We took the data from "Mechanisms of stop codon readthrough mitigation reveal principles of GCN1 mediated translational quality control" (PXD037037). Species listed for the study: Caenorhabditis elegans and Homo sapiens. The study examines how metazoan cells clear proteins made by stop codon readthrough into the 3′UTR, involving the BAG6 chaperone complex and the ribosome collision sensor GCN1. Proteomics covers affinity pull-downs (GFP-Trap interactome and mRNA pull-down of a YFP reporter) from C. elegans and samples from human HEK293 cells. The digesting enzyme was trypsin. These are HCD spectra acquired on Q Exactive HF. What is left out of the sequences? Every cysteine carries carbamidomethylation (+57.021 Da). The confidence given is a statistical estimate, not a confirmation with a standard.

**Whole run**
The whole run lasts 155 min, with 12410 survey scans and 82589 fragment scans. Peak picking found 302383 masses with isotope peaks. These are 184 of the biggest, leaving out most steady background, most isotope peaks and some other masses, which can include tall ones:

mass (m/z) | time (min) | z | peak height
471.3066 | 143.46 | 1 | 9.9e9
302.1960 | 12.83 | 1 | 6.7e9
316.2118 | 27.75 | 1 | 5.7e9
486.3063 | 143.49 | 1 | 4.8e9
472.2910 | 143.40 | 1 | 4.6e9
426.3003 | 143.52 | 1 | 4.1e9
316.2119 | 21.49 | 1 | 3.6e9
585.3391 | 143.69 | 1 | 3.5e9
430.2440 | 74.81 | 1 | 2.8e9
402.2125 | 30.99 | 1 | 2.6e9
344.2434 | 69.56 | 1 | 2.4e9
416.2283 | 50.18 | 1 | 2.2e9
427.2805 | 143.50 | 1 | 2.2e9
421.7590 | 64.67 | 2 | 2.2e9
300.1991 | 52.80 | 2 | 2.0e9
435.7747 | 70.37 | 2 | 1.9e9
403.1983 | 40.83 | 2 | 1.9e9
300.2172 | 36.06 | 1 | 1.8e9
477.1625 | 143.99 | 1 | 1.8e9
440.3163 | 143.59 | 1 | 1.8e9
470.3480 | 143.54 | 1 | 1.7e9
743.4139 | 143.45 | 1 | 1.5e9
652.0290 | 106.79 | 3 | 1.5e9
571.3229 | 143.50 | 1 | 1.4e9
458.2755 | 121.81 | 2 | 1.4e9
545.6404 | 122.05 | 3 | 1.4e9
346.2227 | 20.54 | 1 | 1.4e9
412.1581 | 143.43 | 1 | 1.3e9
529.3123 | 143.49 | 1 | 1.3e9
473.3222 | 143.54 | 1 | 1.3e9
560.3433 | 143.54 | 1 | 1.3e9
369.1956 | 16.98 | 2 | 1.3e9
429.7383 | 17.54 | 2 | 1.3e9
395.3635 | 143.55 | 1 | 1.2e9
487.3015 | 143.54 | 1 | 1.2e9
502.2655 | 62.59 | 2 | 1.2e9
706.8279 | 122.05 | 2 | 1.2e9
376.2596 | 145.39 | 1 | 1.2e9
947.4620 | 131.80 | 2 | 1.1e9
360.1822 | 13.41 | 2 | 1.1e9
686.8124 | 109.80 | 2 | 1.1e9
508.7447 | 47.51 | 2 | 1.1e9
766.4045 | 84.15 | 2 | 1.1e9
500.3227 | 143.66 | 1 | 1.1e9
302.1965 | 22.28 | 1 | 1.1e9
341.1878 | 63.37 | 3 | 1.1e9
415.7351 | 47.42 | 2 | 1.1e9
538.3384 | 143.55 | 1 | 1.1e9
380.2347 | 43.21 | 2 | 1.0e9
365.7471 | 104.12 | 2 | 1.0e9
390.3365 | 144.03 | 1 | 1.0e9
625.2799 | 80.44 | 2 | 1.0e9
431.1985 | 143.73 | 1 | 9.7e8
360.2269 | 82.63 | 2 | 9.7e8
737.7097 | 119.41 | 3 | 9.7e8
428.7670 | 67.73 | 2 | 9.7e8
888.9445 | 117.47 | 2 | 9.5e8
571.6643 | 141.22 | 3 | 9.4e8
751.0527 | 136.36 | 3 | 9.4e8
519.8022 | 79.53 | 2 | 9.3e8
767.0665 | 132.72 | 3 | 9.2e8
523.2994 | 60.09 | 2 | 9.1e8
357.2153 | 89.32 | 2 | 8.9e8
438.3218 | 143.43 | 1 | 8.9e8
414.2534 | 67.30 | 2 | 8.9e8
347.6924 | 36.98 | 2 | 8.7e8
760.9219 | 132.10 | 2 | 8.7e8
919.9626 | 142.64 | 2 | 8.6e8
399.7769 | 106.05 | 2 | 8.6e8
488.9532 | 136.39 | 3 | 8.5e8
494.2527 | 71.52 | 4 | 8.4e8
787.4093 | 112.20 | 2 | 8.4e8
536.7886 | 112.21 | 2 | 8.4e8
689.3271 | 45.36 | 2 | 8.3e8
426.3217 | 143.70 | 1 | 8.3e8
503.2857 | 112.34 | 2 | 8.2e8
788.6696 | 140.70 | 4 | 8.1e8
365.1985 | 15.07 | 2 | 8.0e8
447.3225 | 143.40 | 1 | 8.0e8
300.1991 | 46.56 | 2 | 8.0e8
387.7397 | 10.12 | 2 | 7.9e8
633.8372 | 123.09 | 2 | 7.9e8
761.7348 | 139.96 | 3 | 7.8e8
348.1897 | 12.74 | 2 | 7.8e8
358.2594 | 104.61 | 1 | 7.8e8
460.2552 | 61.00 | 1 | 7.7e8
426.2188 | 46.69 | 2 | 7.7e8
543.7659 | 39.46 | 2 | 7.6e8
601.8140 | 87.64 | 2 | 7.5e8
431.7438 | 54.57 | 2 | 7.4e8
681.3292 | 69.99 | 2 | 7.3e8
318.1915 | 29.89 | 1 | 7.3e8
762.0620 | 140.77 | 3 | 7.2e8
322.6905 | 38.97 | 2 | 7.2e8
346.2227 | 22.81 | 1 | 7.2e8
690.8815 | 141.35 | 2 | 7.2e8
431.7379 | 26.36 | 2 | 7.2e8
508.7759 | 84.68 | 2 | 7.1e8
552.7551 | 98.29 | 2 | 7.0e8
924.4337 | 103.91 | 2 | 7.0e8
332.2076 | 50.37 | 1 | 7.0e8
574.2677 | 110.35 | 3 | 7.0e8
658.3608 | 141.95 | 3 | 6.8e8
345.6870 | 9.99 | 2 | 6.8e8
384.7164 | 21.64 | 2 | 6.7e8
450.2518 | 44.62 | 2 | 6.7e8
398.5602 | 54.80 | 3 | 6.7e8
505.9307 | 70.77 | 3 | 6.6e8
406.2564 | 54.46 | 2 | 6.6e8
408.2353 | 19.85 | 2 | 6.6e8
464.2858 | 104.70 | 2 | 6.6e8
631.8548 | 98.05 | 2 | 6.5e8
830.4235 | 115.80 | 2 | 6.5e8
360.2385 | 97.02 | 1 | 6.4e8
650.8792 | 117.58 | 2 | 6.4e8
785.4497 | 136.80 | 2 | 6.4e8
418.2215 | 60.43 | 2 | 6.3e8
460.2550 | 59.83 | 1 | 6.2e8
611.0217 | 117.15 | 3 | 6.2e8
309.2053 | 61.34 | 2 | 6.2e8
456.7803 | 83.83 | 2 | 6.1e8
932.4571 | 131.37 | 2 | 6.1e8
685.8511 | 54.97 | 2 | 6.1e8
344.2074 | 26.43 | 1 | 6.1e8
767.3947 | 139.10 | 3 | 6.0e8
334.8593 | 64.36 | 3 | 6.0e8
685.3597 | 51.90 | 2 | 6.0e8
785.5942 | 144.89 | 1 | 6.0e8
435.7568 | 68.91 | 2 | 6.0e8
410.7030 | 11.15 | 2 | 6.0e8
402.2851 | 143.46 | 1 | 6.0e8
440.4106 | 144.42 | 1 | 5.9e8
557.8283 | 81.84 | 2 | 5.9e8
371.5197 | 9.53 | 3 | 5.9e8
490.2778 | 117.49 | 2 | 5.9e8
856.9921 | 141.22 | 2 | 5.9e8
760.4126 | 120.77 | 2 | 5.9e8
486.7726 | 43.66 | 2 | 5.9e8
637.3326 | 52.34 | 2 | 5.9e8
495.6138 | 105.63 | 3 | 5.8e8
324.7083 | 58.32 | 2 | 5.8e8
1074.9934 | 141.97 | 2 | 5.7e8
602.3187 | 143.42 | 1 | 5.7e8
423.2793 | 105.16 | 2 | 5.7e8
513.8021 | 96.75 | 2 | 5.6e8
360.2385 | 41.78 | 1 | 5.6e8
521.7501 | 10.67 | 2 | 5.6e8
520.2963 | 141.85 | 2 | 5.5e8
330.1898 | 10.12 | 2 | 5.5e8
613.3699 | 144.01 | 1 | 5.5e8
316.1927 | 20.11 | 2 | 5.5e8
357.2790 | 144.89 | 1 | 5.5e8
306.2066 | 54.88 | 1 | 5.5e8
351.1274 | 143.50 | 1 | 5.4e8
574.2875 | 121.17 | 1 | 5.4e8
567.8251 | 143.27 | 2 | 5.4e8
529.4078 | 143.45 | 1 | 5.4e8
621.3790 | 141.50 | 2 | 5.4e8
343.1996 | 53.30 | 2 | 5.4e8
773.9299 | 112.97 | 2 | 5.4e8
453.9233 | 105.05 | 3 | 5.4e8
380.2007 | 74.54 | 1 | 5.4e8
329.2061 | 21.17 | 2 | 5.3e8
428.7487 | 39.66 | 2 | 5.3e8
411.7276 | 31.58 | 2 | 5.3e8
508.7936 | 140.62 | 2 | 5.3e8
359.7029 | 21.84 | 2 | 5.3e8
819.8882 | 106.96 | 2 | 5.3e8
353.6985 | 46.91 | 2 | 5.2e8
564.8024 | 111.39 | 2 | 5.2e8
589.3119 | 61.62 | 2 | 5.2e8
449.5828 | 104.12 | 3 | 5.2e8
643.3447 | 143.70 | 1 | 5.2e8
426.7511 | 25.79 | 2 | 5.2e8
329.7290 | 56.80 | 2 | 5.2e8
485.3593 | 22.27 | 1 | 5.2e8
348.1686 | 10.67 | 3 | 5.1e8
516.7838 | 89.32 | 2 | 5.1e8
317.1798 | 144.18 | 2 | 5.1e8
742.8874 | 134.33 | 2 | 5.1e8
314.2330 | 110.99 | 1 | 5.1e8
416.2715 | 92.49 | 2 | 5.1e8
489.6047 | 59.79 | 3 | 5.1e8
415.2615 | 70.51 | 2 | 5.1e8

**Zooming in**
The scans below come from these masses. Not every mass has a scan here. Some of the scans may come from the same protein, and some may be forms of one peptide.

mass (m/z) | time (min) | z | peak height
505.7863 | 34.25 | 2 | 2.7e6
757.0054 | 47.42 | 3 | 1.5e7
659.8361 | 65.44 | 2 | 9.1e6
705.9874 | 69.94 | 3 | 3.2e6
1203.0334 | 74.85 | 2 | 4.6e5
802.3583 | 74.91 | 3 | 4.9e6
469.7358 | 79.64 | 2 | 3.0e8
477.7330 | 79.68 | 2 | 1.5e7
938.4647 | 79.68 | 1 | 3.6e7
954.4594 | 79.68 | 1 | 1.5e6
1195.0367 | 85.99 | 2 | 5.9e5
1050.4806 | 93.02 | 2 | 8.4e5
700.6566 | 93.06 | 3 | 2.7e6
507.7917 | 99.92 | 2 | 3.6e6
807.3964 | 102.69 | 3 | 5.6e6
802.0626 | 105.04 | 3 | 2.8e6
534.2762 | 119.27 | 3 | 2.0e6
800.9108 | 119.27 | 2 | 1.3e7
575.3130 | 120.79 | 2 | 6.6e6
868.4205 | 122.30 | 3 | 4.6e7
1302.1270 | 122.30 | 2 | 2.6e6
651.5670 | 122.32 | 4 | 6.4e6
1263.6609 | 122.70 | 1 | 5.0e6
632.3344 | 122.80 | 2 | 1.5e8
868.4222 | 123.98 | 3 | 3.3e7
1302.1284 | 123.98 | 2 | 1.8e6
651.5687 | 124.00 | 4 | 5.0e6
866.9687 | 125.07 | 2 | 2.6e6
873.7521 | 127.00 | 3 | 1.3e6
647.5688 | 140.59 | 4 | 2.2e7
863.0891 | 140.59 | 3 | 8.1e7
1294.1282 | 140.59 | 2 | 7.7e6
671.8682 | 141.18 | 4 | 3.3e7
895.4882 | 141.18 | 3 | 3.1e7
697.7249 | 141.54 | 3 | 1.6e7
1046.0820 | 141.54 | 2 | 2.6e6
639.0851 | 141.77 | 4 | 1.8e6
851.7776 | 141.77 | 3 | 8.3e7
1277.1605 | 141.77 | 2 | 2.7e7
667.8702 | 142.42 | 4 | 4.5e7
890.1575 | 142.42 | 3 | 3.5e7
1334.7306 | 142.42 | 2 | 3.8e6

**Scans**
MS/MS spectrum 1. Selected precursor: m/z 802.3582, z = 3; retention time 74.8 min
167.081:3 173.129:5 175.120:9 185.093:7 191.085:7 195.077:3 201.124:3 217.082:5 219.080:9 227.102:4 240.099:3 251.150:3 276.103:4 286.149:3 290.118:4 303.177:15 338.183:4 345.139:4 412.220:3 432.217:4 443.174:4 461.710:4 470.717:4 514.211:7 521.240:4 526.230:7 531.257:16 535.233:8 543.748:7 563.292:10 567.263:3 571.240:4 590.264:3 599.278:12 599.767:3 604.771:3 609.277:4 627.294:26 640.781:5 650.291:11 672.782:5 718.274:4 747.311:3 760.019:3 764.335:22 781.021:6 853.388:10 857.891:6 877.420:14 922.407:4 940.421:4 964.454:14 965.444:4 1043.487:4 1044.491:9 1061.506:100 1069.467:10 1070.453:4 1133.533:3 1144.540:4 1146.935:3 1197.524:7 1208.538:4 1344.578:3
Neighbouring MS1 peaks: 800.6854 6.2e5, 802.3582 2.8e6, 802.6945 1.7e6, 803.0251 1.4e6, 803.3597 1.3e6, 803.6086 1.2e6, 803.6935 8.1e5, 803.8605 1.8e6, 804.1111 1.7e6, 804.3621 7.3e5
Shortlist: {"M(+15.99)AASHLPESEQM(+15.99)PSLNSMEQR": "firm"}
Interpreted peaks:
int(PS-18): 167.08
int(SL-28): 173.13
y1: 175.12
int(PS): 185.09
a2: 191.09
int(SL): 201.12
int(ES): 217.08
b2: 219.08
int(PE): 227.10
int(HL): 251.15
int(QM(+15.99)): 276.10
y2-17: 286.15
b3: 290.12
y2: 303.18
int(SHL): 338.18
int(SEQ): 345.14
int(PSLN): 412.22
y3: 432.22
int(PESE): 443.17
b9-18^2: 461.71
b9^2: 470.72
b5: 514.21
b10-18^2: 526.23
y9^2: 531.26
b10^2: 535.23
b6-64: 563.29
int(PESEQ): 571.24
b11-18^2: 590.26
y10^2: 604.77
b6-18: 609.28
b6: 627.29
y5: 650.29
b12^2: 672.78
int(PESEQM(+15.99)): 718.27
y6-17: 747.31
y6: 764.34
p-64^3: 781.02
b8: 853.39
y7: 877.42
b9-18: 922.41
b9: 940.42
y8: 964.45
y9-18: 1043.49
y9-17: 1044.49
y9: 1061.51
b10: 1069.47
y10-64: 1144.54
b11: 1197.52
y10: 1208.54

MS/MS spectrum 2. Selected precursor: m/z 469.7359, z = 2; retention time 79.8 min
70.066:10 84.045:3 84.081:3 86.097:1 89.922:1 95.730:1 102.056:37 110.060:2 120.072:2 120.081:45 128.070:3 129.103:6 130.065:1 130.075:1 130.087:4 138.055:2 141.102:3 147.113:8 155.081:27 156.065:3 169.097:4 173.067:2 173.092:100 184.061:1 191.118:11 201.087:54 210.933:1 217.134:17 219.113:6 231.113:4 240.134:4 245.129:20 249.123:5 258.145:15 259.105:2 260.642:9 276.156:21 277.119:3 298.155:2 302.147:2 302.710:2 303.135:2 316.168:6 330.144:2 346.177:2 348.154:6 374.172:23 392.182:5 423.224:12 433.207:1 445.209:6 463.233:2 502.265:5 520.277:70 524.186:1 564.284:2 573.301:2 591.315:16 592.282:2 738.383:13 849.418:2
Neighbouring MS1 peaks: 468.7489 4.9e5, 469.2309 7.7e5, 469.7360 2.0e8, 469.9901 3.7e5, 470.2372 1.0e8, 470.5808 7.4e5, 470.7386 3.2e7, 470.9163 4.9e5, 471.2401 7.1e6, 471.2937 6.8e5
Shortlist: {"AEFAPFEK": "firm"}
Interpreted peaks:
imm P: 70.07
imm E-18: 84.05
imm K-17: 84.08
imm E: 102.06
imm F: 120.08
y1-18: 129.10
y1-17: 130.09
int(AP-28): 141.10
y1: 147.11
int(AP): 169.10
a2: 173.09
int(FA-28): 191.12
b2: 201.09
int(PF-28): 217.13
int(FA): 219.11
int(PF): 245.13
int(EF-28): 249.12
y2-18: 258.15
int(EF-18): 259.11
y4^2: 260.64
y2: 276.16
int(EF): 277.12
int(FAP): 316.17
b3-18: 330.14
b3: 348.15
int(PFE): 374.17
y3: 423.22
int(EFAP): 445.21
int(FAPF): 463.23
y4-18: 502.27
y4: 520.28
y5-18: 573.30
y5: 591.32
y6: 738.38
y7-18: 849.42

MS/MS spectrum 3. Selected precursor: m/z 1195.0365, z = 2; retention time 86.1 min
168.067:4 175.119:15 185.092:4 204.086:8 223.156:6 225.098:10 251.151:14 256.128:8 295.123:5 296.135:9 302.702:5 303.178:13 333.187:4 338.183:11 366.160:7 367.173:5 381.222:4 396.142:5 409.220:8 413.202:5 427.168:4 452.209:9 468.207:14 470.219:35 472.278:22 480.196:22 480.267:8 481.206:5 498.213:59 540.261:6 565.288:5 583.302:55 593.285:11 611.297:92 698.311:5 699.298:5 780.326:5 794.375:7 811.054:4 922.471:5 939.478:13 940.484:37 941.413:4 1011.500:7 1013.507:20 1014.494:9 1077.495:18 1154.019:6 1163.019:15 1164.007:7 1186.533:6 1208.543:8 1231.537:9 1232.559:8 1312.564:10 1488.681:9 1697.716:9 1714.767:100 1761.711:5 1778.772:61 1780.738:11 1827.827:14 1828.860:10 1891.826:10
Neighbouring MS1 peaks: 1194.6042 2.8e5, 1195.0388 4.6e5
Against scan 1, this peptide measures about 15.99 Da lighter. Shared peaks include that scan's y1, y2 and y10. Shifted by that mass: that scan's b5 to 498.21, b6 to 611.30.
Shortlist: {"MAASHLPESEQMPSLNSM(+15.99)EQR": "good"}
Interpreted peaks:
y1: 175.12
int(ASH): 296.14
y2: 303.18
int(SHL): 338.18
int(AASH): 367.17
int(ASHL): 409.22
a5: 470.22
b5: 498.21
a6: 583.30
b6-18: 593.29
b6: 611.30
y6: 780.33
y9-64: 1013.51
y9: 1077.50
p-17^2: 1186.53
y10: 1208.54
b12: 1312.56
y13-64: 1488.68
y15-64: 1714.77
y15: 1778.77

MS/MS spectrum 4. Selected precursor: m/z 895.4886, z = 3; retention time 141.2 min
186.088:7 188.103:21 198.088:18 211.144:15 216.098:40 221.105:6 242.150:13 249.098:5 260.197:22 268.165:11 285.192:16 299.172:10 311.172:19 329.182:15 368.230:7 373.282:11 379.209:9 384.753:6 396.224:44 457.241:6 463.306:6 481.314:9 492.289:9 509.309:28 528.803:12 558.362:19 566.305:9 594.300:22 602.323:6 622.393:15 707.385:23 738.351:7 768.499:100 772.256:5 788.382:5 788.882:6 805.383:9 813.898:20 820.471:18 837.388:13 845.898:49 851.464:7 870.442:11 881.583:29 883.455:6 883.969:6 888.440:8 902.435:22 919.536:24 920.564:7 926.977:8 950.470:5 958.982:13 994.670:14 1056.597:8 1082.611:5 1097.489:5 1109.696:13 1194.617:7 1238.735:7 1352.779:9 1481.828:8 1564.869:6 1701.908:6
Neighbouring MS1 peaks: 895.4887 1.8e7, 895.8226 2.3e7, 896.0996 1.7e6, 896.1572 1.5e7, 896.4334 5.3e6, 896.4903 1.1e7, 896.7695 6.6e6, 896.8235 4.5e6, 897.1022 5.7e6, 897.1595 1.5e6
Shortlist: {"NTIQHILVHM(+15.99)ENEDILPLGQILK": "firm"}
Interpreted peaks:
int(GQ): 186.09
a2: 188.10
b2-18: 198.09
int(LP): 211.14
b2: 216.10
int(IQ): 242.15
y2: 260.20
int(PLG): 268.17
int(LGQ): 299.17
b3-18: 311.17
b3: 329.18
y3: 373.28
int(IQH): 379.21
y7^2: 384.75
int(PLGQ): 396.22
b4: 457.24
int(HILV): 463.31
int(PLGQI): 509.31
b9^2: 528.80
y5: 558.36
a5: 566.31
b5: 594.30
b10^2: 602.32
int(PLGQIL): 622.39
b6: 707.39
y7: 768.50
b13^2: 788.38
b13^2 iso1: 788.88
b7: 820.47
b14-17^2: 837.39
b14^2: 845.90
y15-64^2: 851.46
y8: 881.58
y15^2: 883.46
b15^2: 902.44
b8: 919.54
b16-17^2: 950.47
b16^2: 958.98
y9: 994.67
b9: 1056.60
y10: 1109.70
y11: 1238.74
y12: 1352.78
y13: 1481.83
y14-64: 1564.87
y15-64: 1701.91

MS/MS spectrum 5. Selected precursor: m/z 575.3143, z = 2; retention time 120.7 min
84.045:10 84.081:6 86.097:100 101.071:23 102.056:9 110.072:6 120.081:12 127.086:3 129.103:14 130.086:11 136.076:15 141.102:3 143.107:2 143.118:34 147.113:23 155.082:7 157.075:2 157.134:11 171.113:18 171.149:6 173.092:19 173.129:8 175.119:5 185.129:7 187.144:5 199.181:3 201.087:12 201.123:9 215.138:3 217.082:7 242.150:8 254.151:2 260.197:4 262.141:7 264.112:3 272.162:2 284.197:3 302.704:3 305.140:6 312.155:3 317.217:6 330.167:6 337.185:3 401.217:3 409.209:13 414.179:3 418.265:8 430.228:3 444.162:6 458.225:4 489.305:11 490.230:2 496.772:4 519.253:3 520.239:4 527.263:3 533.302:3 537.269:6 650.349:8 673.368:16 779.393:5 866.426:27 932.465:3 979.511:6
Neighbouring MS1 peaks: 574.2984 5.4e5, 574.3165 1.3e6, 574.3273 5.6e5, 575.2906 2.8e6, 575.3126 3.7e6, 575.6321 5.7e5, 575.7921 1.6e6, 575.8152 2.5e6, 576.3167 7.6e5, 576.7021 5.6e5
Shortlist: {"GLISELQFDK": "firm"}
Interpreted peaks:
imm E-18: 84.05
imm K-17: 84.08
imm L/I: 86.10
imm Q: 101.07
imm E: 102.06
imm F: 120.08
y1-18: 129.10
y1-17: 130.09
a2: 143.12
y1: 147.11
b2: 171.11
int(IS-28): 173.13
int(IS): 201.12
int(SE): 217.08
int(LQ): 242.15
y2: 262.14
b3: 284.20
int(ISE-18): 312.16
int(ISE): 330.17
y3: 409.21
int(SELQ): 458.23
y4-18: 519.25
y4-17: 520.24
y4: 537.27
y5: 650.35
y6: 779.39
y7: 866.43
y8: 979.51

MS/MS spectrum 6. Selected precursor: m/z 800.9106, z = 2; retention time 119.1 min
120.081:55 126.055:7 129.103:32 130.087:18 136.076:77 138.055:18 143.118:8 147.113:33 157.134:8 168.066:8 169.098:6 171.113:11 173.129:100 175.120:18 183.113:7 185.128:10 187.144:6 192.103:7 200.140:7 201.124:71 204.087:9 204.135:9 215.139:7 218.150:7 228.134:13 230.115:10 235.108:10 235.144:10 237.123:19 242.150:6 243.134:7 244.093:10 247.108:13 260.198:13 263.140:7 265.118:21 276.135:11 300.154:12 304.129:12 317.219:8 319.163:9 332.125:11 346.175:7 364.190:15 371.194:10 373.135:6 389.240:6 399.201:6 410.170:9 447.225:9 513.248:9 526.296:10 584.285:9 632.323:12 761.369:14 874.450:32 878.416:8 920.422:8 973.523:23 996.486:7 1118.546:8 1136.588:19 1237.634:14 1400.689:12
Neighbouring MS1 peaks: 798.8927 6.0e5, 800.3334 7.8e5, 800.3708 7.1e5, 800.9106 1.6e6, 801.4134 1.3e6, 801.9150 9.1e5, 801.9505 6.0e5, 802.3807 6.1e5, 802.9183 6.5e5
Shortlist: {"TVYTYVLENEELK": "firm"}
Interpreted peaks:
y1-18: 129.10
y1-17: 130.09
imm Y: 136.08
y1: 147.11
a2: 173.13
b2-18: 183.11
b2: 201.12
int(LE-28): 215.14
int(VY-28): 235.14
int(YT-28): 237.12
int(LE): 243.13
int(EN): 244.09
int(YT-18): 247.11
y2: 260.20
int(VY): 263.14
int(YT): 265.12
b3-18: 346.18
b3: 364.19
int(ENE): 373.14
y3: 389.24
b4-18: 447.23
y5: 632.32
y6: 761.37
y7: 874.45
y8: 973.52
y9: 1136.59
y10: 1237.63
y11: 1400.69

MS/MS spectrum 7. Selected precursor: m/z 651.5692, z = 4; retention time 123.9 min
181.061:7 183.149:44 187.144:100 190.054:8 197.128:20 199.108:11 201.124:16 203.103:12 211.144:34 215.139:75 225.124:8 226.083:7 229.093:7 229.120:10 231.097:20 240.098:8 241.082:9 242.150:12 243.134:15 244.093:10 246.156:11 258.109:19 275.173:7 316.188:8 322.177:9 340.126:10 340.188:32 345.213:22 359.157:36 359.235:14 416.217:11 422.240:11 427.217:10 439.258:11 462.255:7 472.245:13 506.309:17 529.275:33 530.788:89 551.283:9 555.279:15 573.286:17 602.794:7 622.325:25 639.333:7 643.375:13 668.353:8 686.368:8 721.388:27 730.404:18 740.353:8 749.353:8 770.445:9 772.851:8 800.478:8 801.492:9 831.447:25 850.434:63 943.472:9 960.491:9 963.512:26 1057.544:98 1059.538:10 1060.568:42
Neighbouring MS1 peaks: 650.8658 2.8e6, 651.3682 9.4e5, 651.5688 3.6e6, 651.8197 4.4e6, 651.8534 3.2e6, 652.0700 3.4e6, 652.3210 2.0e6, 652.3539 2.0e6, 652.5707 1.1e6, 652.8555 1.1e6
Shortlist: {"TITEQIQEVENNM(+15.99)PETSHFLAR": "firm"}
Interpreted peaks:
a2: 187.14
b2-18: 197.13
int(EV-28): 201.12
int(TE-28): 203.10
b2: 215.14
int(EN-18): 226.08
int(NN): 229.09
int(EV): 229.12
int(TE): 231.10
int(EQ-18): 240.10
int(QI): 242.15
int(EN): 244.09
y2: 246.16
int(EQ): 258.11
b3: 316.19
int(TEQ): 359.16
b4-18: 427.22
y4: 506.31
y9^2: 529.28
b5-18: 555.28
b5: 573.29
y10^2: 602.79
b6: 686.37
y6: 730.40
y13-17^2: 772.85
y7: 831.45
b8: 943.47
y8: 960.49
y9: 1057.54

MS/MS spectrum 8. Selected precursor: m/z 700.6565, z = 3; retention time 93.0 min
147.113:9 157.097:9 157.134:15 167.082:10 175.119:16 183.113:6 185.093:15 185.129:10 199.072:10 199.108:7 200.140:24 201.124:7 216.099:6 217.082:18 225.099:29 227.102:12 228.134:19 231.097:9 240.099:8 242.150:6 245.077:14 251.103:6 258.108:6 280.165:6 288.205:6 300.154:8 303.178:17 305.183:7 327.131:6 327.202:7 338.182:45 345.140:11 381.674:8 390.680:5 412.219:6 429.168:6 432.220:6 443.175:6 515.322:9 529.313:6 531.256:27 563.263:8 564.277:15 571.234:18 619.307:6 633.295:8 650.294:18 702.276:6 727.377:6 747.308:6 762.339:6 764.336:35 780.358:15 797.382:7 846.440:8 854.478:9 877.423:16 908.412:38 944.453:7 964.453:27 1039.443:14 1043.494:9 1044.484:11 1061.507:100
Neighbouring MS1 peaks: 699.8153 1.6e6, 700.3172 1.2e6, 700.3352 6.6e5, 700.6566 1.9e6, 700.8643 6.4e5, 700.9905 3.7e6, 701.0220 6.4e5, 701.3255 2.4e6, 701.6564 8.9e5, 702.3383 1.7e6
Relative to scan 1, the neutral mass is about 305.11 Da lighter. Shared peaks include that scan's y2, y3, y5, y6, y7, y8, y9 and y9^2.
Shortlist: {"SHLPESEQMPSLNSMEQR": "firm"}
Interpreted peaks:
int(PS-28): 157.10
int(PS-18): 167.08
y1: 175.12
int(SL-18): 183.11
int(PS): 185.09
int(ES-18): 199.07
int(PE-28): 199.11
int(LN-28): 200.14
int(SL): 201.12
int(ES): 217.08
b2: 225.10
int(PE): 227.10
int(LN): 228.13
int(EQ-18): 240.10
int(EQ): 258.11
y2: 303.18
int(SEQ-18): 327.13
b3: 338.18
int(SEQ): 345.14
b7-18^2: 381.67
b7^2: 390.68
int(PSLN): 412.22
y3: 432.22
int(PESE): 443.18
y9^2: 531.26
y4: 563.26
b5: 564.28
int(PESEQ): 571.23
b6-18: 633.30
y5: 650.29
int(PESEQM): 702.28
y6-17: 747.31
b7-18: 762.34
y6: 764.34
b7: 780.36
y7: 877.42
b8: 908.41
y8: 964.45
y9-18: 1043.49
y9-17: 1044.48
y9: 1061.51

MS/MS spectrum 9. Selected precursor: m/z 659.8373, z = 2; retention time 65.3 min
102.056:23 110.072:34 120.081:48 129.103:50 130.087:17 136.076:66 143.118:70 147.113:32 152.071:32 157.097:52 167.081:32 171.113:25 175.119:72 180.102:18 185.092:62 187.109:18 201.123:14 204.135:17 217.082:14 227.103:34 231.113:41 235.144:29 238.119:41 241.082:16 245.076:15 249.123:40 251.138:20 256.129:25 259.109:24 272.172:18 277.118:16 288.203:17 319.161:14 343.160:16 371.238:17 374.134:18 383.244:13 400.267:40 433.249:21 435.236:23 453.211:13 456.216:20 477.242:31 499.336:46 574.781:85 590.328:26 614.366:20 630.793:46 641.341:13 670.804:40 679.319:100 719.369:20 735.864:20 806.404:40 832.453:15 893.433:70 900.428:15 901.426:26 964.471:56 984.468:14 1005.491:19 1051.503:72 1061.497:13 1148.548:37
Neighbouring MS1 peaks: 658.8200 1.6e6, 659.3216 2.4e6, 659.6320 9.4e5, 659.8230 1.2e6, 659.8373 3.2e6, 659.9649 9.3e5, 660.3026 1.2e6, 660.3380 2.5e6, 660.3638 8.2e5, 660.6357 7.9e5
Shortlist: {"GLPSASSELSQSR": "firm"}
Interpreted peaks:
imm E: 102.06
a2: 143.12
b2: 171.11
y1: 175.12
int(PSA-18): 238.12
int(PSA): 256.13
int(PSAS): 343.16
y4: 477.24
y11^2: 574.78
y5: 590.33
y6: 719.37
y7: 806.40
y8: 893.43
y9: 964.47
y10: 1051.50
y11: 1148.55

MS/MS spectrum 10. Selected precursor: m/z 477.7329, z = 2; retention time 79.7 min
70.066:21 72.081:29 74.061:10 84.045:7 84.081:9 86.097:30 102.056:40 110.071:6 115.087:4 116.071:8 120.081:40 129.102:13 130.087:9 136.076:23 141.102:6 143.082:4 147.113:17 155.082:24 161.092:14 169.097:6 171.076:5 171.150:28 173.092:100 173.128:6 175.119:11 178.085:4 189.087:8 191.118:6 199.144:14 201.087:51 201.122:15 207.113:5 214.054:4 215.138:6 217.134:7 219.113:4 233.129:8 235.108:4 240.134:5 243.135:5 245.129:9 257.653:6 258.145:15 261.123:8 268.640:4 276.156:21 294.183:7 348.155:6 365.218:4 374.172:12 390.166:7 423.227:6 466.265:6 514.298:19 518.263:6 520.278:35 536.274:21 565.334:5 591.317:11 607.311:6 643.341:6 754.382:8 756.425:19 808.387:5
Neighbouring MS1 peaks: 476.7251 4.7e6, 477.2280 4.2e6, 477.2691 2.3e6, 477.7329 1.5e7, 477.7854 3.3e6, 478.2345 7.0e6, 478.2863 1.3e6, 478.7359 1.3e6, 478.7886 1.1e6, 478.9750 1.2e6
Compared with scan 2, the neutral mass is about 15.99 Da heavier. The peaks in common include that scan's b2, b3, y1, y2 and y3. Shifted by that mass, divided by the ion's charge: scan 2's y4 to 536.27, y4^2 to 268.64, y5 to 607.31, y6 to 754.38.
Shortlist: {"AEFAP(+15.99)FEK": "good"}
Interpreted peaks:
imm P: 70.07
imm E-18: 84.05
imm K-17: 84.08
imm E: 102.06
imm F: 120.08
y1-18: 129.10
y1-17: 130.09
y1: 147.11
a2: 173.09
b2: 201.09
y2-18: 258.15
y4^2: 268.64
y2: 276.16
b3: 348.16
int(P(+15.99)FE): 390.17
y3: 423.23
y4-18: 518.26
y4: 536.27
y5: 607.31
y6: 754.38

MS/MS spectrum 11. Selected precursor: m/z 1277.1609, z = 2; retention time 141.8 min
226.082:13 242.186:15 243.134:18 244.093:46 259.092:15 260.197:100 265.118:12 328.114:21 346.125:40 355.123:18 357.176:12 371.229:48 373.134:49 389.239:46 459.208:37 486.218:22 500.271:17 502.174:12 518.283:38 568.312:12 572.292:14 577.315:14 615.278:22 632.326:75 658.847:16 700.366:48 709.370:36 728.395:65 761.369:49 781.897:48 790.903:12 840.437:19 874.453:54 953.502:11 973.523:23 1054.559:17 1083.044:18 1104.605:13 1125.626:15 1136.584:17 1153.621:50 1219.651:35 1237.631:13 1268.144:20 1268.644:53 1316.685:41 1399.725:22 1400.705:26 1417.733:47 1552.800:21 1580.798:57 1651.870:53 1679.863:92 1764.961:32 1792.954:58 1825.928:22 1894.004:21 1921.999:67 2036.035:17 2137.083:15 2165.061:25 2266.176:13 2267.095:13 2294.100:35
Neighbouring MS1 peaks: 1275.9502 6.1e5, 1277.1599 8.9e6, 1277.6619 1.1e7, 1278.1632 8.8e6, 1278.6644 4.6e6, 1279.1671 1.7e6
Compared with scan 6, the neutral mass is about 952.50 Da heavier. Recurring here: scan 6's y3, y5, y6, y7, y8, y9, y10 and y11. Shifted by that mass: scan 6's b2 to 1153.62 (b10 here), b3 to 1316.69 (b11 here).
Shortlist: {"DTELIRPQTVYTYVLENEELK": "firm"}
Interpreted peaks:
int(EN-18): 226.08
y2-18: 242.19
int(EL): 243.13
int(EN): 244.09
int(EE): 259.09
y2: 260.20
int(YT): 265.12
b3-18: 328.11
b3: 346.13
int(ENE-18): 355.12
int(LEN): 357.18
y3-18: 371.23
int(ENE): 373.13
y3: 389.24
b4: 459.21
int(LENE): 486.22
y4-18: 500.27
y4: 518.28
b10-18^2: 568.31
b5: 572.29
b10^2: 577.32
y5: 632.33
b11^2: 658.85
b12-18^2: 700.37
b12^2: 709.37
b6: 728.40
y6: 761.37
b13-18^2: 781.90
b13^2: 790.90
b14^2: 840.44
y7: 874.45
b8: 953.50
y8: 973.52
b9: 1054.56
b18^2: 1083.04
y18^2: 1104.61
a10: 1125.63
y9: 1136.58
b10: 1153.62
y20^2: 1219.65
y10: 1237.63
p-18^2: 1268.14
p-17^2: 1268.64
b11: 1316.69
b12-18: 1399.73
y11: 1400.71
b12: 1417.73
a13: 1552.80
b13: 1580.80
a14: 1651.87
b14: 1679.86
a15: 1764.96
b15: 1792.95
y15: 1825.93
a16: 1894.00
b16: 1922.00
b17: 2036.04
a18: 2137.08
b18: 2165.06

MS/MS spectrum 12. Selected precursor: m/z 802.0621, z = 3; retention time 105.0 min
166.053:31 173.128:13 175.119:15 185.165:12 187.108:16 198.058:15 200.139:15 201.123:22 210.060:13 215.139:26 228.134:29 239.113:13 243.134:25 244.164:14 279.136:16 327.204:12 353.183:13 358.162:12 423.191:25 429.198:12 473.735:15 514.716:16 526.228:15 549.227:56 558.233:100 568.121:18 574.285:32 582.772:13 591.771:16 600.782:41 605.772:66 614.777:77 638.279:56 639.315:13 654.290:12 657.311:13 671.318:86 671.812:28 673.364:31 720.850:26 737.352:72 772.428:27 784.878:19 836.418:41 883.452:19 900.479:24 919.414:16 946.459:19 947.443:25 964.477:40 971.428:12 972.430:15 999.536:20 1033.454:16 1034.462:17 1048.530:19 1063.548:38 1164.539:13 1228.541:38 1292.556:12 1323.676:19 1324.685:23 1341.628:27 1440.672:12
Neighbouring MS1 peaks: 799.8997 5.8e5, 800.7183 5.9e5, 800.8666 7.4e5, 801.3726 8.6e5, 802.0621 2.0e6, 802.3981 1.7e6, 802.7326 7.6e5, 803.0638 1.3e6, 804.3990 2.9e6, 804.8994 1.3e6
Shortlist: {"MM(+15.99)HTRPEESLLVQVVSQM(+15.99)EK": "tentative", "M(+15.99)MHTRPEESLLVQVVSQM(+15.99)EK": "speculative"}
Too few site-determining ions to place the modification firmly.
Interpreted peaks (first sequence):
int(SL-28): 173.13
int(VS): 187.11
int(VQ-28): 200.14
int(SL): 201.12
int(VQ): 228.13
int(HT): 239.11
int(VQV): 327.20
y3: 423.19
y8-18^2: 473.74
b8^2: 514.72
b9-18^2: 549.23
b9^2: 558.23
y5-64: 574.29
b10-18^2: 605.77
b10^2: 614.78
y5: 638.28
b11^2: 671.32
b12^2: 720.85
y6: 737.35
b13^2: 784.88
y7: 836.42
y8-64: 900.48
y8-18: 946.46
y8-17: 947.44
y8: 964.48
y9: 1063.55
b10-64: 1164.54
b10: 1228.54
b11: 1341.63

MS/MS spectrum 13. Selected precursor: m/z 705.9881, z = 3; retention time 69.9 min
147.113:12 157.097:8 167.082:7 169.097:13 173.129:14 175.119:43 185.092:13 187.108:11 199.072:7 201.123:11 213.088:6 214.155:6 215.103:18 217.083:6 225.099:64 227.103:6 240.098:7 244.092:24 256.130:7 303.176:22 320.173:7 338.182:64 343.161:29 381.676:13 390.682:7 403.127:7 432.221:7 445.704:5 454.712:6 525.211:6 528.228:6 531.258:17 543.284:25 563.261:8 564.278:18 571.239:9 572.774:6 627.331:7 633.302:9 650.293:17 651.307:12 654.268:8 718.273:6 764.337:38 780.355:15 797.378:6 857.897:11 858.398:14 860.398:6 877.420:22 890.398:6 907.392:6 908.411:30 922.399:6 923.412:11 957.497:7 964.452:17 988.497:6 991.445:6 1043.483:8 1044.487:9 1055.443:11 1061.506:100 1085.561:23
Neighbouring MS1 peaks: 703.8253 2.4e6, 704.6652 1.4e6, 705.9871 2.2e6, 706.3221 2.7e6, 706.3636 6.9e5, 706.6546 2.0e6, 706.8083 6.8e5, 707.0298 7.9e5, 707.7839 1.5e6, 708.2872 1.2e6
Against scan 8, the neutral mass is about 15.99 Da heavier. Recurring here: scan 8's y3, y4, y5, y6, y7, y8, y9 and y9^2.
Shortlist: {"SHLPESEQM(+15.99)PSLNSMEQR": "firm"}
Interpreted peaks:
int(PS-28): 157.10
int(PS-18): 167.08
int(SL-28): 173.13
y1: 175.12
int(PS): 185.09
int(ES-18): 199.07
int(SL): 201.12
int(ES): 217.08
b2: 225.10
int(PE): 227.10
y2: 303.18
b3-18: 320.17
b3: 338.18
b7-18^2: 381.68
b7^2: 390.68
y3: 432.22
b8-18^2: 445.70
b8^2: 454.71
b9^2: 528.23
y9^2: 531.26
y4: 563.26
b5: 564.28
int(PESEQ): 571.24
b6-18: 633.30
y5: 650.29
b6: 651.31
int(PESEQM(+15.99)): 718.27
y6: 764.34
b7: 780.36
y7-17: 860.40
y7: 877.42
b8-18: 890.40
b16^2: 907.39
b8: 908.41
y8: 964.45
b9-64: 991.45
y9-17: 1044.49
b9: 1055.44
y9: 1061.51

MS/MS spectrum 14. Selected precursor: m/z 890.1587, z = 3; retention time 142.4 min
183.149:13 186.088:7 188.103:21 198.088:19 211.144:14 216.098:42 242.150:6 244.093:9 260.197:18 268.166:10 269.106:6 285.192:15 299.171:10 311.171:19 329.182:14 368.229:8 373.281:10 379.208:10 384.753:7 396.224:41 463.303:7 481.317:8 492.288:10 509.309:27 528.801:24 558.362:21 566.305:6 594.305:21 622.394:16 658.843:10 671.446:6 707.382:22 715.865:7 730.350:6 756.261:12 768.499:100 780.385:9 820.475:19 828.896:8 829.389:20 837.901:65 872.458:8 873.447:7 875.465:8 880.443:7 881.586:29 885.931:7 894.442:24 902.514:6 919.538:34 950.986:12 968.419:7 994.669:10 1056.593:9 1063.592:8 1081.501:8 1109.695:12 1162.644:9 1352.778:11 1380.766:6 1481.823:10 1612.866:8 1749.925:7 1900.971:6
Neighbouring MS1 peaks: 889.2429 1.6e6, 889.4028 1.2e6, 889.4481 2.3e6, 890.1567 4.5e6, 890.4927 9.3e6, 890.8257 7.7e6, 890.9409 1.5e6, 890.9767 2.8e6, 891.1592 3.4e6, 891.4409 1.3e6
Against scan 4, the neutral mass is about 15.99 Da lighter. The peaks in common include scan 4's y5, y7, y7^2, y8, y9, y10, y12 and y13. Moved by the same mass, divided by the ion's charge: that scan's b13^2 to 780.39, b14^2 to 837.90, b15^2 to 894.44, b16^2 to 950.99, y15^2 to 875.47.
Shortlist: {"NTIQHILVHMENEDILPLGQILK": "firm"}
Interpreted peaks:
int(LP-28): 183.15
int(GQ): 186.09
a2: 188.10
b2-18: 198.09
int(LP): 211.14
b2: 216.10
int(IQ): 242.15
int(EN): 244.09
y2: 260.20
int(PLG): 268.17
int(HM): 269.11
int(LGQ): 299.17
b3-18: 311.17
b3: 329.18
y3: 373.28
int(IQH): 379.21
y7^2: 384.75
int(PLGQ): 396.22
int(HILV): 463.30
int(PLGQI): 509.31
b9^2: 528.80
y5: 558.36
a5: 566.31
b5: 594.31
int(PLGQIL): 622.39
b11^2: 658.84
y6: 671.45
b6: 707.38
b12^2: 715.87
y7: 768.50
b13^2: 780.39
b7: 820.48
b14-18^2: 828.90
b14-17^2: 829.39
b14^2: 837.90
y15^2: 875.47
y8: 881.59
b15-17^2: 885.93
b15^2: 894.44
b8-17: 902.51
b8: 919.54
b16^2: 950.99
y9: 994.67
b9: 1056.59
y10: 1109.70
y12: 1352.78
y13: 1481.82
y14: 1612.87
y15: 1749.93
b16: 1900.97

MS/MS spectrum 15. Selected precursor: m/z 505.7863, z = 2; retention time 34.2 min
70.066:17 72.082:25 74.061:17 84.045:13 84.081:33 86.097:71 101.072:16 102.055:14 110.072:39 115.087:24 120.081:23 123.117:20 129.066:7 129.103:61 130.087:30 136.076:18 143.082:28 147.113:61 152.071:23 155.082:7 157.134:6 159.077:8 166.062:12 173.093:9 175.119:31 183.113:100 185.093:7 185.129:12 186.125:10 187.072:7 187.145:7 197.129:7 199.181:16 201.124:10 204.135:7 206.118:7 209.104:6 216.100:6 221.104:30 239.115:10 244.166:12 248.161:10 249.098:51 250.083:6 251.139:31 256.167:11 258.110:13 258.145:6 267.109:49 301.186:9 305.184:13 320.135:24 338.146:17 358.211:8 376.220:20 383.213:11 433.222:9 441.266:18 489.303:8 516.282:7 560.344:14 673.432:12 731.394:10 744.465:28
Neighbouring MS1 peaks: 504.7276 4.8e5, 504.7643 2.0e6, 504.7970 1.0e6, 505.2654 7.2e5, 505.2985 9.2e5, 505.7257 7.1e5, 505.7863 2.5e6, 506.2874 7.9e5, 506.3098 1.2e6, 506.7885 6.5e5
Shortlist: {"EHALAIAGTK": "firm"}
Interpreted peaks:
imm T: 74.06
imm E-18: 84.05
imm K-17: 84.08
imm L/I: 86.10
int(AG-28): 101.07
a1: 102.06
imm H: 110.07
int(AG): 129.07
y1-18: 129.10
y1-17: 130.09
y1: 147.11
int(AL-28): 157.13
int(GT): 159.08
int(AL): 185.13
int(HA): 209.10
a2: 239.12
y2: 248.16
b2-18: 249.10
int(ALA): 256.17
b2: 267.11
y3: 305.18
b3-18: 320.14
b3: 338.15
y4-18: 358.21
y4: 376.22
b4-18: 433.22
y9^2: 441.27
y5: 489.30
y6: 560.34
y7: 673.43
y8: 744.47

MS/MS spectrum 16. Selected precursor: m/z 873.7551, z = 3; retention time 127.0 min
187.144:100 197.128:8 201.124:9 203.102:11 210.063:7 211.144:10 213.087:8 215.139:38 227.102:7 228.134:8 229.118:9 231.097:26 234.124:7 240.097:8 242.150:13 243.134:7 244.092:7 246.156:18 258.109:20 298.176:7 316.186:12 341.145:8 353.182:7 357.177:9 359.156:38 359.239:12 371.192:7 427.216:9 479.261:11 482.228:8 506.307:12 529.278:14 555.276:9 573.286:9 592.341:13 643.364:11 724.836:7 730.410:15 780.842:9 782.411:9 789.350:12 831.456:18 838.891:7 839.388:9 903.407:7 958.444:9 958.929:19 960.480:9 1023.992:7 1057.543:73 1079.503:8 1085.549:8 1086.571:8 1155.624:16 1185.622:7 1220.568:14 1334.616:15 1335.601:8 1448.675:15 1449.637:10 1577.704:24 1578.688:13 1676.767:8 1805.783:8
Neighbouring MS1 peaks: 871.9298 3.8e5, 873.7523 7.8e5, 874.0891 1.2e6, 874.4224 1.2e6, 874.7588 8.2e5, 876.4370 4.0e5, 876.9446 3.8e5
Against scan 7, the neutral mass is about 16.00 Da heavier. The peaks in common include scan 7's b5, y2, y4, y6, y7, y8, y9 and y9^2.
Shortlist: {"TITEQIQEVENNM(+31.99)PETSHFLAR": "good"}
Interpreted peaks:
a2: 187.14
b2-18: 197.13
int(EV-28): 201.12
int(TE-28): 203.10
int(TE-18): 213.09
b2: 215.14
int(PE): 227.10
int(EV): 229.12
int(TE): 231.10
int(EQ-18): 240.10
int(QI): 242.15
int(EN): 244.09
y2: 246.16
int(EQ): 258.11
b3-18: 298.18
b3: 316.19
int(TEQ-18): 341.15
int(EQI-18): 353.18
int(QEV): 357.18
int(TEQ): 359.16
y3: 359.24
int(EQI): 371.19
b4-18: 427.22
y4: 506.31
y9^2: 529.28
b5-18: 555.28
b5: 573.29
y5: 643.36
y12^2: 724.84
y6: 730.41
y13-17^2: 780.84
y13^2: 789.35
y7: 831.46
y14^2: 838.89
y14^2 iso1: 839.39
y15^2: 903.41
y16-18^2: 958.44
y16-17^2: 958.93
y8: 960.48
y17^2: 1023.99
y9: 1057.54
y18-17^2: 1079.50
y10: 1220.57
y11: 1334.62
y12: 1448.68
y13: 1577.70
y14: 1676.77
y15: 1805.78

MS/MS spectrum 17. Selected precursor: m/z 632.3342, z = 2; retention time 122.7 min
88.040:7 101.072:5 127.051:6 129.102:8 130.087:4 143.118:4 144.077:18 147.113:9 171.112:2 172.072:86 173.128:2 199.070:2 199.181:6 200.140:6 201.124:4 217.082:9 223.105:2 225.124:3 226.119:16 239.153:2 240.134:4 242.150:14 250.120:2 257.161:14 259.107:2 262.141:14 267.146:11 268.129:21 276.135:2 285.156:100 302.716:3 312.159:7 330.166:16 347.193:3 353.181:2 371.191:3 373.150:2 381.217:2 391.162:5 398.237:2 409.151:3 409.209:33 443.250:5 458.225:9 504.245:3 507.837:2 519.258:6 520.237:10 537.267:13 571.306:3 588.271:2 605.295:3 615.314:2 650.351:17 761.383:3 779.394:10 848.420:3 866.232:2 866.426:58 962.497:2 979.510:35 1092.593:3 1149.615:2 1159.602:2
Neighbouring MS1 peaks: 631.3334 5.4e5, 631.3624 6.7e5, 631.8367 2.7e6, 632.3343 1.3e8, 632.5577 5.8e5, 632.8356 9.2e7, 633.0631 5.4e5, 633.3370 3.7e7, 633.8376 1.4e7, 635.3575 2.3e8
Relative to scan 5, the neutral mass is about 114.04 Da heavier. Recurring here: scan 5's y1, y2, y3, y4, y5, y6, y7 and y8. Moved by the same mass: that scan's b2 to 285.16 (b3 here), b3 to 398.24 (b4 here).
Shortlist: {"NGLISELQFDK": "firm"}
Interpreted peaks:
imm D: 88.04
imm Q: 101.07
y1-18: 129.10
y1-17: 130.09
int(GL-28): 143.12
a2: 144.08
y1: 147.11
int(GL): 171.11
b2: 172.07
int(IS-28): 173.13
int(SE-18): 199.07
int(IS): 201.12
int(SE): 217.08
int(LQ): 242.15
a3: 257.16
y2: 262.14
b3-18: 267.15
b3-17: 268.13
int(QF): 276.14
b3: 285.16
int(ISE): 330.17
int(ELQ-18): 353.18
int(ELQ): 371.19
b4-17: 381.22
int(QFD): 391.16
b4: 398.24
y3: 409.21
int(LISE): 443.25
int(SELQ): 458.23
int(LQFD): 504.25
y4-18: 519.26
y4-17: 520.24
y4: 537.27
y5: 650.35
y6-18: 761.38
y6: 779.39
y7-18: 848.42
y7: 866.43
y8: 979.51
y9: 1092.59
y10: 1149.62

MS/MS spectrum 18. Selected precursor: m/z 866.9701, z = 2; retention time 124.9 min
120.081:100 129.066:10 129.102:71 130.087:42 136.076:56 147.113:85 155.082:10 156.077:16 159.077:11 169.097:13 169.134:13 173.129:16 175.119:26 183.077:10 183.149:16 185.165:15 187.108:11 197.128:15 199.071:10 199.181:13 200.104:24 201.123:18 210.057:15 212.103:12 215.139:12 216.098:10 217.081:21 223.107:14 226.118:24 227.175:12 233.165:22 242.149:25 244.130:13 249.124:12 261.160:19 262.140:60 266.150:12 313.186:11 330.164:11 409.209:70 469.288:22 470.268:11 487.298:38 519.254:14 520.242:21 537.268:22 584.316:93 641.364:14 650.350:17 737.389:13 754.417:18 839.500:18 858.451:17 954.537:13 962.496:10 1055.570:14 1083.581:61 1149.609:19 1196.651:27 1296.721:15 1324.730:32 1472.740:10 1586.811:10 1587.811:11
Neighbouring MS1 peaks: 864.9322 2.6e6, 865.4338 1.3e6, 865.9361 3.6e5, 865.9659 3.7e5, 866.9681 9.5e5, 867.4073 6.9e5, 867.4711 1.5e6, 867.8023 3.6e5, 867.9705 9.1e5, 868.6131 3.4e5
Compared with scan 17, the neutral mass is about 469.27 Da heavier. Recurring here: scan 17's y1, y2, y3, y4, y5 and y10. Moved by the same mass: that scan's b3 to 754.42 (b7 here).
Shortlist: {"AQLRN(+0.98)GLISELQFDK": "firm"}
Interpreted peaks:
imm F: 120.08
y1-18: 129.10
y1-17: 130.09
y1: 147.11
int(IS-28): 173.13
b2-17: 183.08
int(SE-18): 199.07
int(LI-28): 199.18
b2: 200.10
int(IS): 201.12
int(SE): 217.08
int(LI): 227.18
int(QL): 242.15
y2-18: 244.13
y2: 262.14
b3: 313.19
int(ISE): 330.16
y3: 409.21
b4: 469.29
y4-18: 519.25
y4-17: 520.24
y4: 537.27
b5: 584.32
y5: 650.35
b7-17: 737.39
b7: 754.42
p-17^2: 858.45
b9: 954.54
y8-17: 962.50
b10: 1083.58
y10: 1149.61
b11: 1196.65
a12: 1296.72
b12: 1324.73
b14: 1586.81
b14 iso1: 1587.81

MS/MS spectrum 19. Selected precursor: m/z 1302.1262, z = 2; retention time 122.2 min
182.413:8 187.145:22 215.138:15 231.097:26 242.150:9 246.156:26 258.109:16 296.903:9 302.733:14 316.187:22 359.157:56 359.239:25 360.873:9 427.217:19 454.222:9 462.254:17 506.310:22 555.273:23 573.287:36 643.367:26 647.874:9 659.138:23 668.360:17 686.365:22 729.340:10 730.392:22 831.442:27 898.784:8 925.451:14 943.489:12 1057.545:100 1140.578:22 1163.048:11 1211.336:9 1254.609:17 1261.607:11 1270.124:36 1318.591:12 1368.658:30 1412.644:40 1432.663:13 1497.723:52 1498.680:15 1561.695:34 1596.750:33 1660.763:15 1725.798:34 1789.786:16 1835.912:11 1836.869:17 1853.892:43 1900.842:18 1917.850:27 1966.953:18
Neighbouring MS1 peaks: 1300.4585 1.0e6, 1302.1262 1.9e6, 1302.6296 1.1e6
The same neutral mass as scan 7, at another charge, but 2 min earlier. The peaks in common include that scan's b5, b6, b8, y2, y4, y6, y7 and y9.
Shortlist: {"TITEQIQEVENNM(+15.99)PETSHFLAR": "firm"}
Interpreted peaks:
a2: 187.15
b2: 215.14
int(TE): 231.10
int(QI): 242.15
y2: 246.16
int(EQ): 258.11
b3: 316.19
int(TEQ): 359.16
y3: 359.24
b4-18: 427.22
y4: 506.31
b5-18: 555.27
b5: 573.29
y5: 643.37
b6-18: 668.36
b6: 686.37
y6: 730.39
y7: 831.44
b8-18: 925.45
b8: 943.49
y9: 1057.55
y10-64: 1140.58
p-64^2: 1270.12
y12-64: 1368.66
y12: 1432.66
y13: 1561.70
y14: 1660.76
y15: 1789.79
y16-17: 1900.84
y16: 1917.85
y17-64: 1966.95

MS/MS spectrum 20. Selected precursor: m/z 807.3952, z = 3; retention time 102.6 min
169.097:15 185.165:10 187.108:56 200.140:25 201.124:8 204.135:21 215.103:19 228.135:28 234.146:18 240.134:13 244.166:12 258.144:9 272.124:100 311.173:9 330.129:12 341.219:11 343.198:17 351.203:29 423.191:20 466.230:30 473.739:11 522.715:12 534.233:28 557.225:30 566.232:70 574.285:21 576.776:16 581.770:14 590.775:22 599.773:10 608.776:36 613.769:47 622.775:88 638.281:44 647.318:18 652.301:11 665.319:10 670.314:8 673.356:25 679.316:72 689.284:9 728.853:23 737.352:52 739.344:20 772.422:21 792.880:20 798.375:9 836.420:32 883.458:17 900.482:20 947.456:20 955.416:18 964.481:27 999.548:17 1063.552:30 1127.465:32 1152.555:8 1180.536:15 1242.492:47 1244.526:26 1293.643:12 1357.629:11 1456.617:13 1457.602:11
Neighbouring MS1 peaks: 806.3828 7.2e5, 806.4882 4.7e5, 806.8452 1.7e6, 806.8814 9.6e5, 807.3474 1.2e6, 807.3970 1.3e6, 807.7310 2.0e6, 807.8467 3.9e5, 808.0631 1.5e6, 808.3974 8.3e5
Shortlist: {"M(+31.99)MHTRPEESLLVQVVSQM(+15.99)EK": "tentative", "MM(+31.99)HTRPEESLLVQVVSQM(+15.99)EK": "tentative"}
Too few site-determining ions to place the modification firmly.
Interpreted peaks (first sequence):
int(VS-18): 169.10
int(VS): 187.11
int(VQ-28): 200.14
int(SL): 201.12
int(VQ): 228.14
y2-18: 258.14
int(LVQ): 341.22
y3: 423.19
y8-18^2: 473.74
b8^2: 522.72
b9-18^2: 557.23
b9^2: 566.23
y5-64: 574.29
b10-18^2: 613.77
b10^2: 622.78
y5: 638.28
b11-18^2: 670.31
y6-64: 673.36
b11^2: 679.32
b5: 689.28
b12^2: 728.85
y6: 737.35
y7-64: 772.42
b13^2: 792.88
y7: 836.42
y8-64: 900.48
y8-17: 947.46
y8: 964.48
y9-64: 999.55
y9: 1063.55
b10: 1244.53
b11: 1357.63

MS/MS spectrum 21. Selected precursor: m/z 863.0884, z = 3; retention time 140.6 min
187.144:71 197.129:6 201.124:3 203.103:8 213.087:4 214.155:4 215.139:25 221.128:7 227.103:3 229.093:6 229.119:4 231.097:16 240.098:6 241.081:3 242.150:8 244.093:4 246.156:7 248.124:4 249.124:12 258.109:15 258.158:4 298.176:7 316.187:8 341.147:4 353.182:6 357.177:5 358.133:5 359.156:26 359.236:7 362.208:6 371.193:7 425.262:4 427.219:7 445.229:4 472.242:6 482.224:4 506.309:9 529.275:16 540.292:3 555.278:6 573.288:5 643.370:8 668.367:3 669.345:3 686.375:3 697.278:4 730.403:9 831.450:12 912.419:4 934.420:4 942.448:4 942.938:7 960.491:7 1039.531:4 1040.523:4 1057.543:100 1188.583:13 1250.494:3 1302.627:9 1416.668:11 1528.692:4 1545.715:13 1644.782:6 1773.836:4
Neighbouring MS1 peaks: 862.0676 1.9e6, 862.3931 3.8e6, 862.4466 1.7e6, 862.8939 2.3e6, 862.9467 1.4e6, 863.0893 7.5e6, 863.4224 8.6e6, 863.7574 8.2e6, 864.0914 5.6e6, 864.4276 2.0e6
Relative to scan 19, this peptide measures about 15.99 Da lighter. The peaks in common include scan 19's b6, y2, y3, y4, y5, y6, y7 and y9. Shifted by that mass: scan 19's y12 to 1416.67, y13 to 1545.72, y14 to 1644.78.
Shortlist: {"TITEQIQEVENNMPETSHFLAR": "firm"}
Interpreted peaks:
a2: 187.14
b2-18: 197.13
int(EV-28): 201.12
int(TE-28): 203.10
int(TE-18): 213.09
int(QI-28): 214.16
b2: 215.14
int(PE): 227.10
int(NN): 229.09
int(EV): 229.12
int(TE): 231.10
int(EQ-18): 240.10
int(QI): 242.15
int(EN): 244.09
y2: 246.16
int(EQ): 258.11
b3-18: 298.18
b3: 316.19
int(TEQ-18): 341.15
int(EQI-18): 353.18
int(QEV): 357.18
int(ENN): 358.13
int(TEQ): 359.16
y3: 359.24
int(EQI): 371.19
b4-18: 427.22
b4: 445.23
int(ITEQ): 472.24
y4: 506.31
y9^2: 529.28
b5-18: 555.28
b5: 573.29
y5: 643.37
b6-18: 668.37
b6-17: 669.35
b6: 686.38
y6: 730.40
y7: 831.45
y16-18^2: 942.45
y16-17^2: 942.94
y8: 960.49
y9-18: 1039.53
y9-17: 1040.52
y9: 1057.54
y10: 1188.58
y11: 1302.63
y12: 1416.67
y13-17: 1528.69
y13: 1545.72
y14: 1644.78
y15: 1773.84

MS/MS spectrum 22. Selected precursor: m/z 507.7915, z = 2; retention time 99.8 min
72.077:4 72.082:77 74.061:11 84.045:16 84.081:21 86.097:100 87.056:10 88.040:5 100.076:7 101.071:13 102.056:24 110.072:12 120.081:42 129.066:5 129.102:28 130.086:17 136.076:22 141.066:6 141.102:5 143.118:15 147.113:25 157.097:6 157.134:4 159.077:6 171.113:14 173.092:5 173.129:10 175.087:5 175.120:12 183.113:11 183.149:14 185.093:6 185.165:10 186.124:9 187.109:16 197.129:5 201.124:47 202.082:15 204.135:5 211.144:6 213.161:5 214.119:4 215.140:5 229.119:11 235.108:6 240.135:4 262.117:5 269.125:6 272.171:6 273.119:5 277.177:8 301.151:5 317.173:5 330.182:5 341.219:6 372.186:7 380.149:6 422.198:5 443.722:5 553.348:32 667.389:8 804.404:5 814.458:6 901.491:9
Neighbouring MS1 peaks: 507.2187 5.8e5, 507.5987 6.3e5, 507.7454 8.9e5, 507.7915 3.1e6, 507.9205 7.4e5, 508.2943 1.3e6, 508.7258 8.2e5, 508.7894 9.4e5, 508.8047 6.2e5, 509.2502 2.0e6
Shortlist: {"ISFNPIAPR": "firm"}
Interpreted peaks:
imm L/I: 86.10
imm N: 87.06
imm F: 120.08
a2: 173.13
y1: 175.12
b2-18: 183.11
b2: 201.12
y2: 272.17
y5^2: 277.18
b3-18: 330.18
y5: 553.35
y6: 667.39
y7: 814.46
y8: 901.49

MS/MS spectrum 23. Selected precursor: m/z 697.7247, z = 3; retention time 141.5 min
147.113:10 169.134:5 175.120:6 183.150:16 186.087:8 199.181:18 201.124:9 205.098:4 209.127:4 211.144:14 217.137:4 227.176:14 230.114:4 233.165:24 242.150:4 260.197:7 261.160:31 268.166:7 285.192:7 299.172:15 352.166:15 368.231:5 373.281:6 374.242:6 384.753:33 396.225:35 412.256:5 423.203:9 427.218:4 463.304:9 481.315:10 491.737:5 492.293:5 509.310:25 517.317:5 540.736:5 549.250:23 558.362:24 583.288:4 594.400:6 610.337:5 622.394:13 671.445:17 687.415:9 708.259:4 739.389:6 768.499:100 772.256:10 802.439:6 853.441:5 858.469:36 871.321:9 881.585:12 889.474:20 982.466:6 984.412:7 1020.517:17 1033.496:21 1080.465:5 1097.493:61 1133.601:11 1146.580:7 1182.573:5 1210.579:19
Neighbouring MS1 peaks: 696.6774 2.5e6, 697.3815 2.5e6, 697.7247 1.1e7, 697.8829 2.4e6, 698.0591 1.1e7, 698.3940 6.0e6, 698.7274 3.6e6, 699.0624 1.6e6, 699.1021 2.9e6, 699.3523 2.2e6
Compared with scan 4, this peptide measures about 593.29 Da lighter. Shared peaks include that scan's y2, y3, y5, y7, y7^2 and y8. Shifted by that mass, divided by the ion's charge: scan 4's b7 to 227.18 (b2 here), b9 to 463.30 (b4 here), b13^2 to 491.74 (b8^2 here), b14^2 to 549.25 (b9^2 here).
Shortlist: {"ILVHM(+15.99)ENEDILPLGQILK": "firm"}
Interpreted peaks:
y1: 147.11
int(LP-28): 183.15
int(GQ): 186.09
a2: 199.18
int(LP): 211.14
b2: 227.18
int(QI): 242.15
y2: 260.20
int(PLG): 268.17
int(LGQ): 299.17
y3: 373.28
y7^2: 384.75
int(PLGQ): 396.23
int(LGQI): 412.26
b7^2: 427.22
b4: 463.30
b8^2: 491.74
int(PLGQI): 509.31
b9-17^2: 540.74
b9^2: 549.25
y5: 558.36
b5: 610.34
int(PLGQIL): 622.39
y6: 671.45
y7: 768.50
y8: 881.59
b8: 982.47
b9-64: 1033.50
b9-17: 1080.47
b9: 1097.49
b10-64: 1146.58
b10: 1210.58

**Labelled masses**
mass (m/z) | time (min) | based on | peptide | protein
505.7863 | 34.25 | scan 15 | EHALAIAGTK | vit-2 (or a close relative)
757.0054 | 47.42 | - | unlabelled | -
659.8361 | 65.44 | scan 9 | GLPSASSELSQSR | vit-2
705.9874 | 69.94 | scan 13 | SHLPESEQM(+15.99)PSLNSMEQR | vit-2
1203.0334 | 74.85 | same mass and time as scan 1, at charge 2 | M(+15.99)AASHLPESEQM(+15.99)PSLNSMEQR | vit-2
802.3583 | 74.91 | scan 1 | M(+15.99)AASHLPESEQM(+15.99)PSLNSMEQR | vit-2
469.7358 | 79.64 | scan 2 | AEFAPFEK | vit-2 (or a close relative)
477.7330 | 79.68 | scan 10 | AEFAP(+15.99)FEK | vit-2 (or a close relative)
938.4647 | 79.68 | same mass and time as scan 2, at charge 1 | AEFAPFEK | vit-2 (or a close relative)
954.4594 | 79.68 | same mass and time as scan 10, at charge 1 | AEFAP(+15.99)FEK | vit-2 (or a close relative)
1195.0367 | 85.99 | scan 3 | MAASHLPESEQMPSLNSM(+15.99)EQR | vit-2
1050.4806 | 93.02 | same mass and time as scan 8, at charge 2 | SHLPESEQMPSLNSMEQR | vit-2
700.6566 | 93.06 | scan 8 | SHLPESEQMPSLNSMEQR | vit-2
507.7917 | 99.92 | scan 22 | ISFNPIAPR | vit-2 (or a close relative)
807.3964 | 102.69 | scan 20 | M(+31.99)MHTRPEESLLVQVVSQM(+15.99)EK (site uncertain) | vit-2 (or a close relative)
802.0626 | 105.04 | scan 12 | MM(+15.99)HTRPEESLLVQVVSQM(+15.99)EK (site uncertain) | vit-2 (or a close relative)
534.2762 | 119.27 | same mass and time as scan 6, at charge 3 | TVYTYVLENEELK | vit-2
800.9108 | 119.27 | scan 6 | TVYTYVLENEELK | vit-2
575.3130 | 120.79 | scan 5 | GLISELQFDK | vit-2
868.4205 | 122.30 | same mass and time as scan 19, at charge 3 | TITEQIQEVENNM(+15.99)PETSHFLAR | vit-2
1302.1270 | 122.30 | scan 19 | TITEQIQEVENNM(+15.99)PETSHFLAR | vit-2
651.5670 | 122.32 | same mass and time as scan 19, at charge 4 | TITEQIQEVENNM(+15.99)PETSHFLAR | vit-2
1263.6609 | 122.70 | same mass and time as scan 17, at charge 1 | NGLISELQFDK | vit-2
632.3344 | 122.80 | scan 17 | NGLISELQFDK | vit-2
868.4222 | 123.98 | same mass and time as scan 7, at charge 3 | TITEQIQEVENNM(+15.99)PETSHFLAR | vit-2
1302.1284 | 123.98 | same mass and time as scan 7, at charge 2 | TITEQIQEVENNM(+15.99)PETSHFLAR | vit-2
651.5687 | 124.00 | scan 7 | TITEQIQEVENNM(+15.99)PETSHFLAR | vit-2
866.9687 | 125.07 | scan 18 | AQLRN(+0.98)GLISELQFDK | vit-2
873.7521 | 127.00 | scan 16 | TITEQIQEVENNM(+31.99)PETSHFLAR | vit-2
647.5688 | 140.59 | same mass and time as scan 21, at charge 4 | TITEQIQEVENNMPETSHFLAR | vit-2
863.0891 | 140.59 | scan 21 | TITEQIQEVENNMPETSHFLAR | vit-2
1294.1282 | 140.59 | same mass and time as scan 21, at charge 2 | TITEQIQEVENNMPETSHFLAR | vit-2
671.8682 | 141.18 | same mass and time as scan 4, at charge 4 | NTIQHILVHM(+15.99)ENEDILPLGQILK | vit-2
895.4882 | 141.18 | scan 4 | NTIQHILVHM(+15.99)ENEDILPLGQILK | vit-2
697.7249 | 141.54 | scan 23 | ILVHM(+15.99)ENEDILPLGQILK | vit-2
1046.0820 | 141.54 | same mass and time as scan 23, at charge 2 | ILVHM(+15.99)ENEDILPLGQILK | vit-2
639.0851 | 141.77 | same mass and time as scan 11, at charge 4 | DTELIRPQTVYTYVLENEELK | vit-2
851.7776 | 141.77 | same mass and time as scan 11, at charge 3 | DTELIRPQTVYTYVLENEELK | vit-2
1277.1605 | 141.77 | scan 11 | DTELIRPQTVYTYVLENEELK | vit-2
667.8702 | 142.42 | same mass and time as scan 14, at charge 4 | NTIQHILVHMENEDILPLGQILK | vit-2
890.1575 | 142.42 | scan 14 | NTIQHILVHMENEDILPLGQILK | vit-2
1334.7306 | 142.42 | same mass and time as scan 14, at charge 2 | NTIQHILVHMENEDILPLGQILK | vit-2

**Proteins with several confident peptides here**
- Scans 1, 2, 3, 4, 5, 6, 7, 8, 9, 10, 11, 12, 13, 14, 15, 16, 17, 18, 19, 20, 21, 22 and 23: 15 peptides of Vitellogenin-2 (vit-2, P05690). These scans cover residues 41-53, 77-97, 113-127, 144-152, 231-251, 319-326, 338-359, 392-424 and 584-603 of its 1613 residues. 4 of the peptides could also come from a close relative.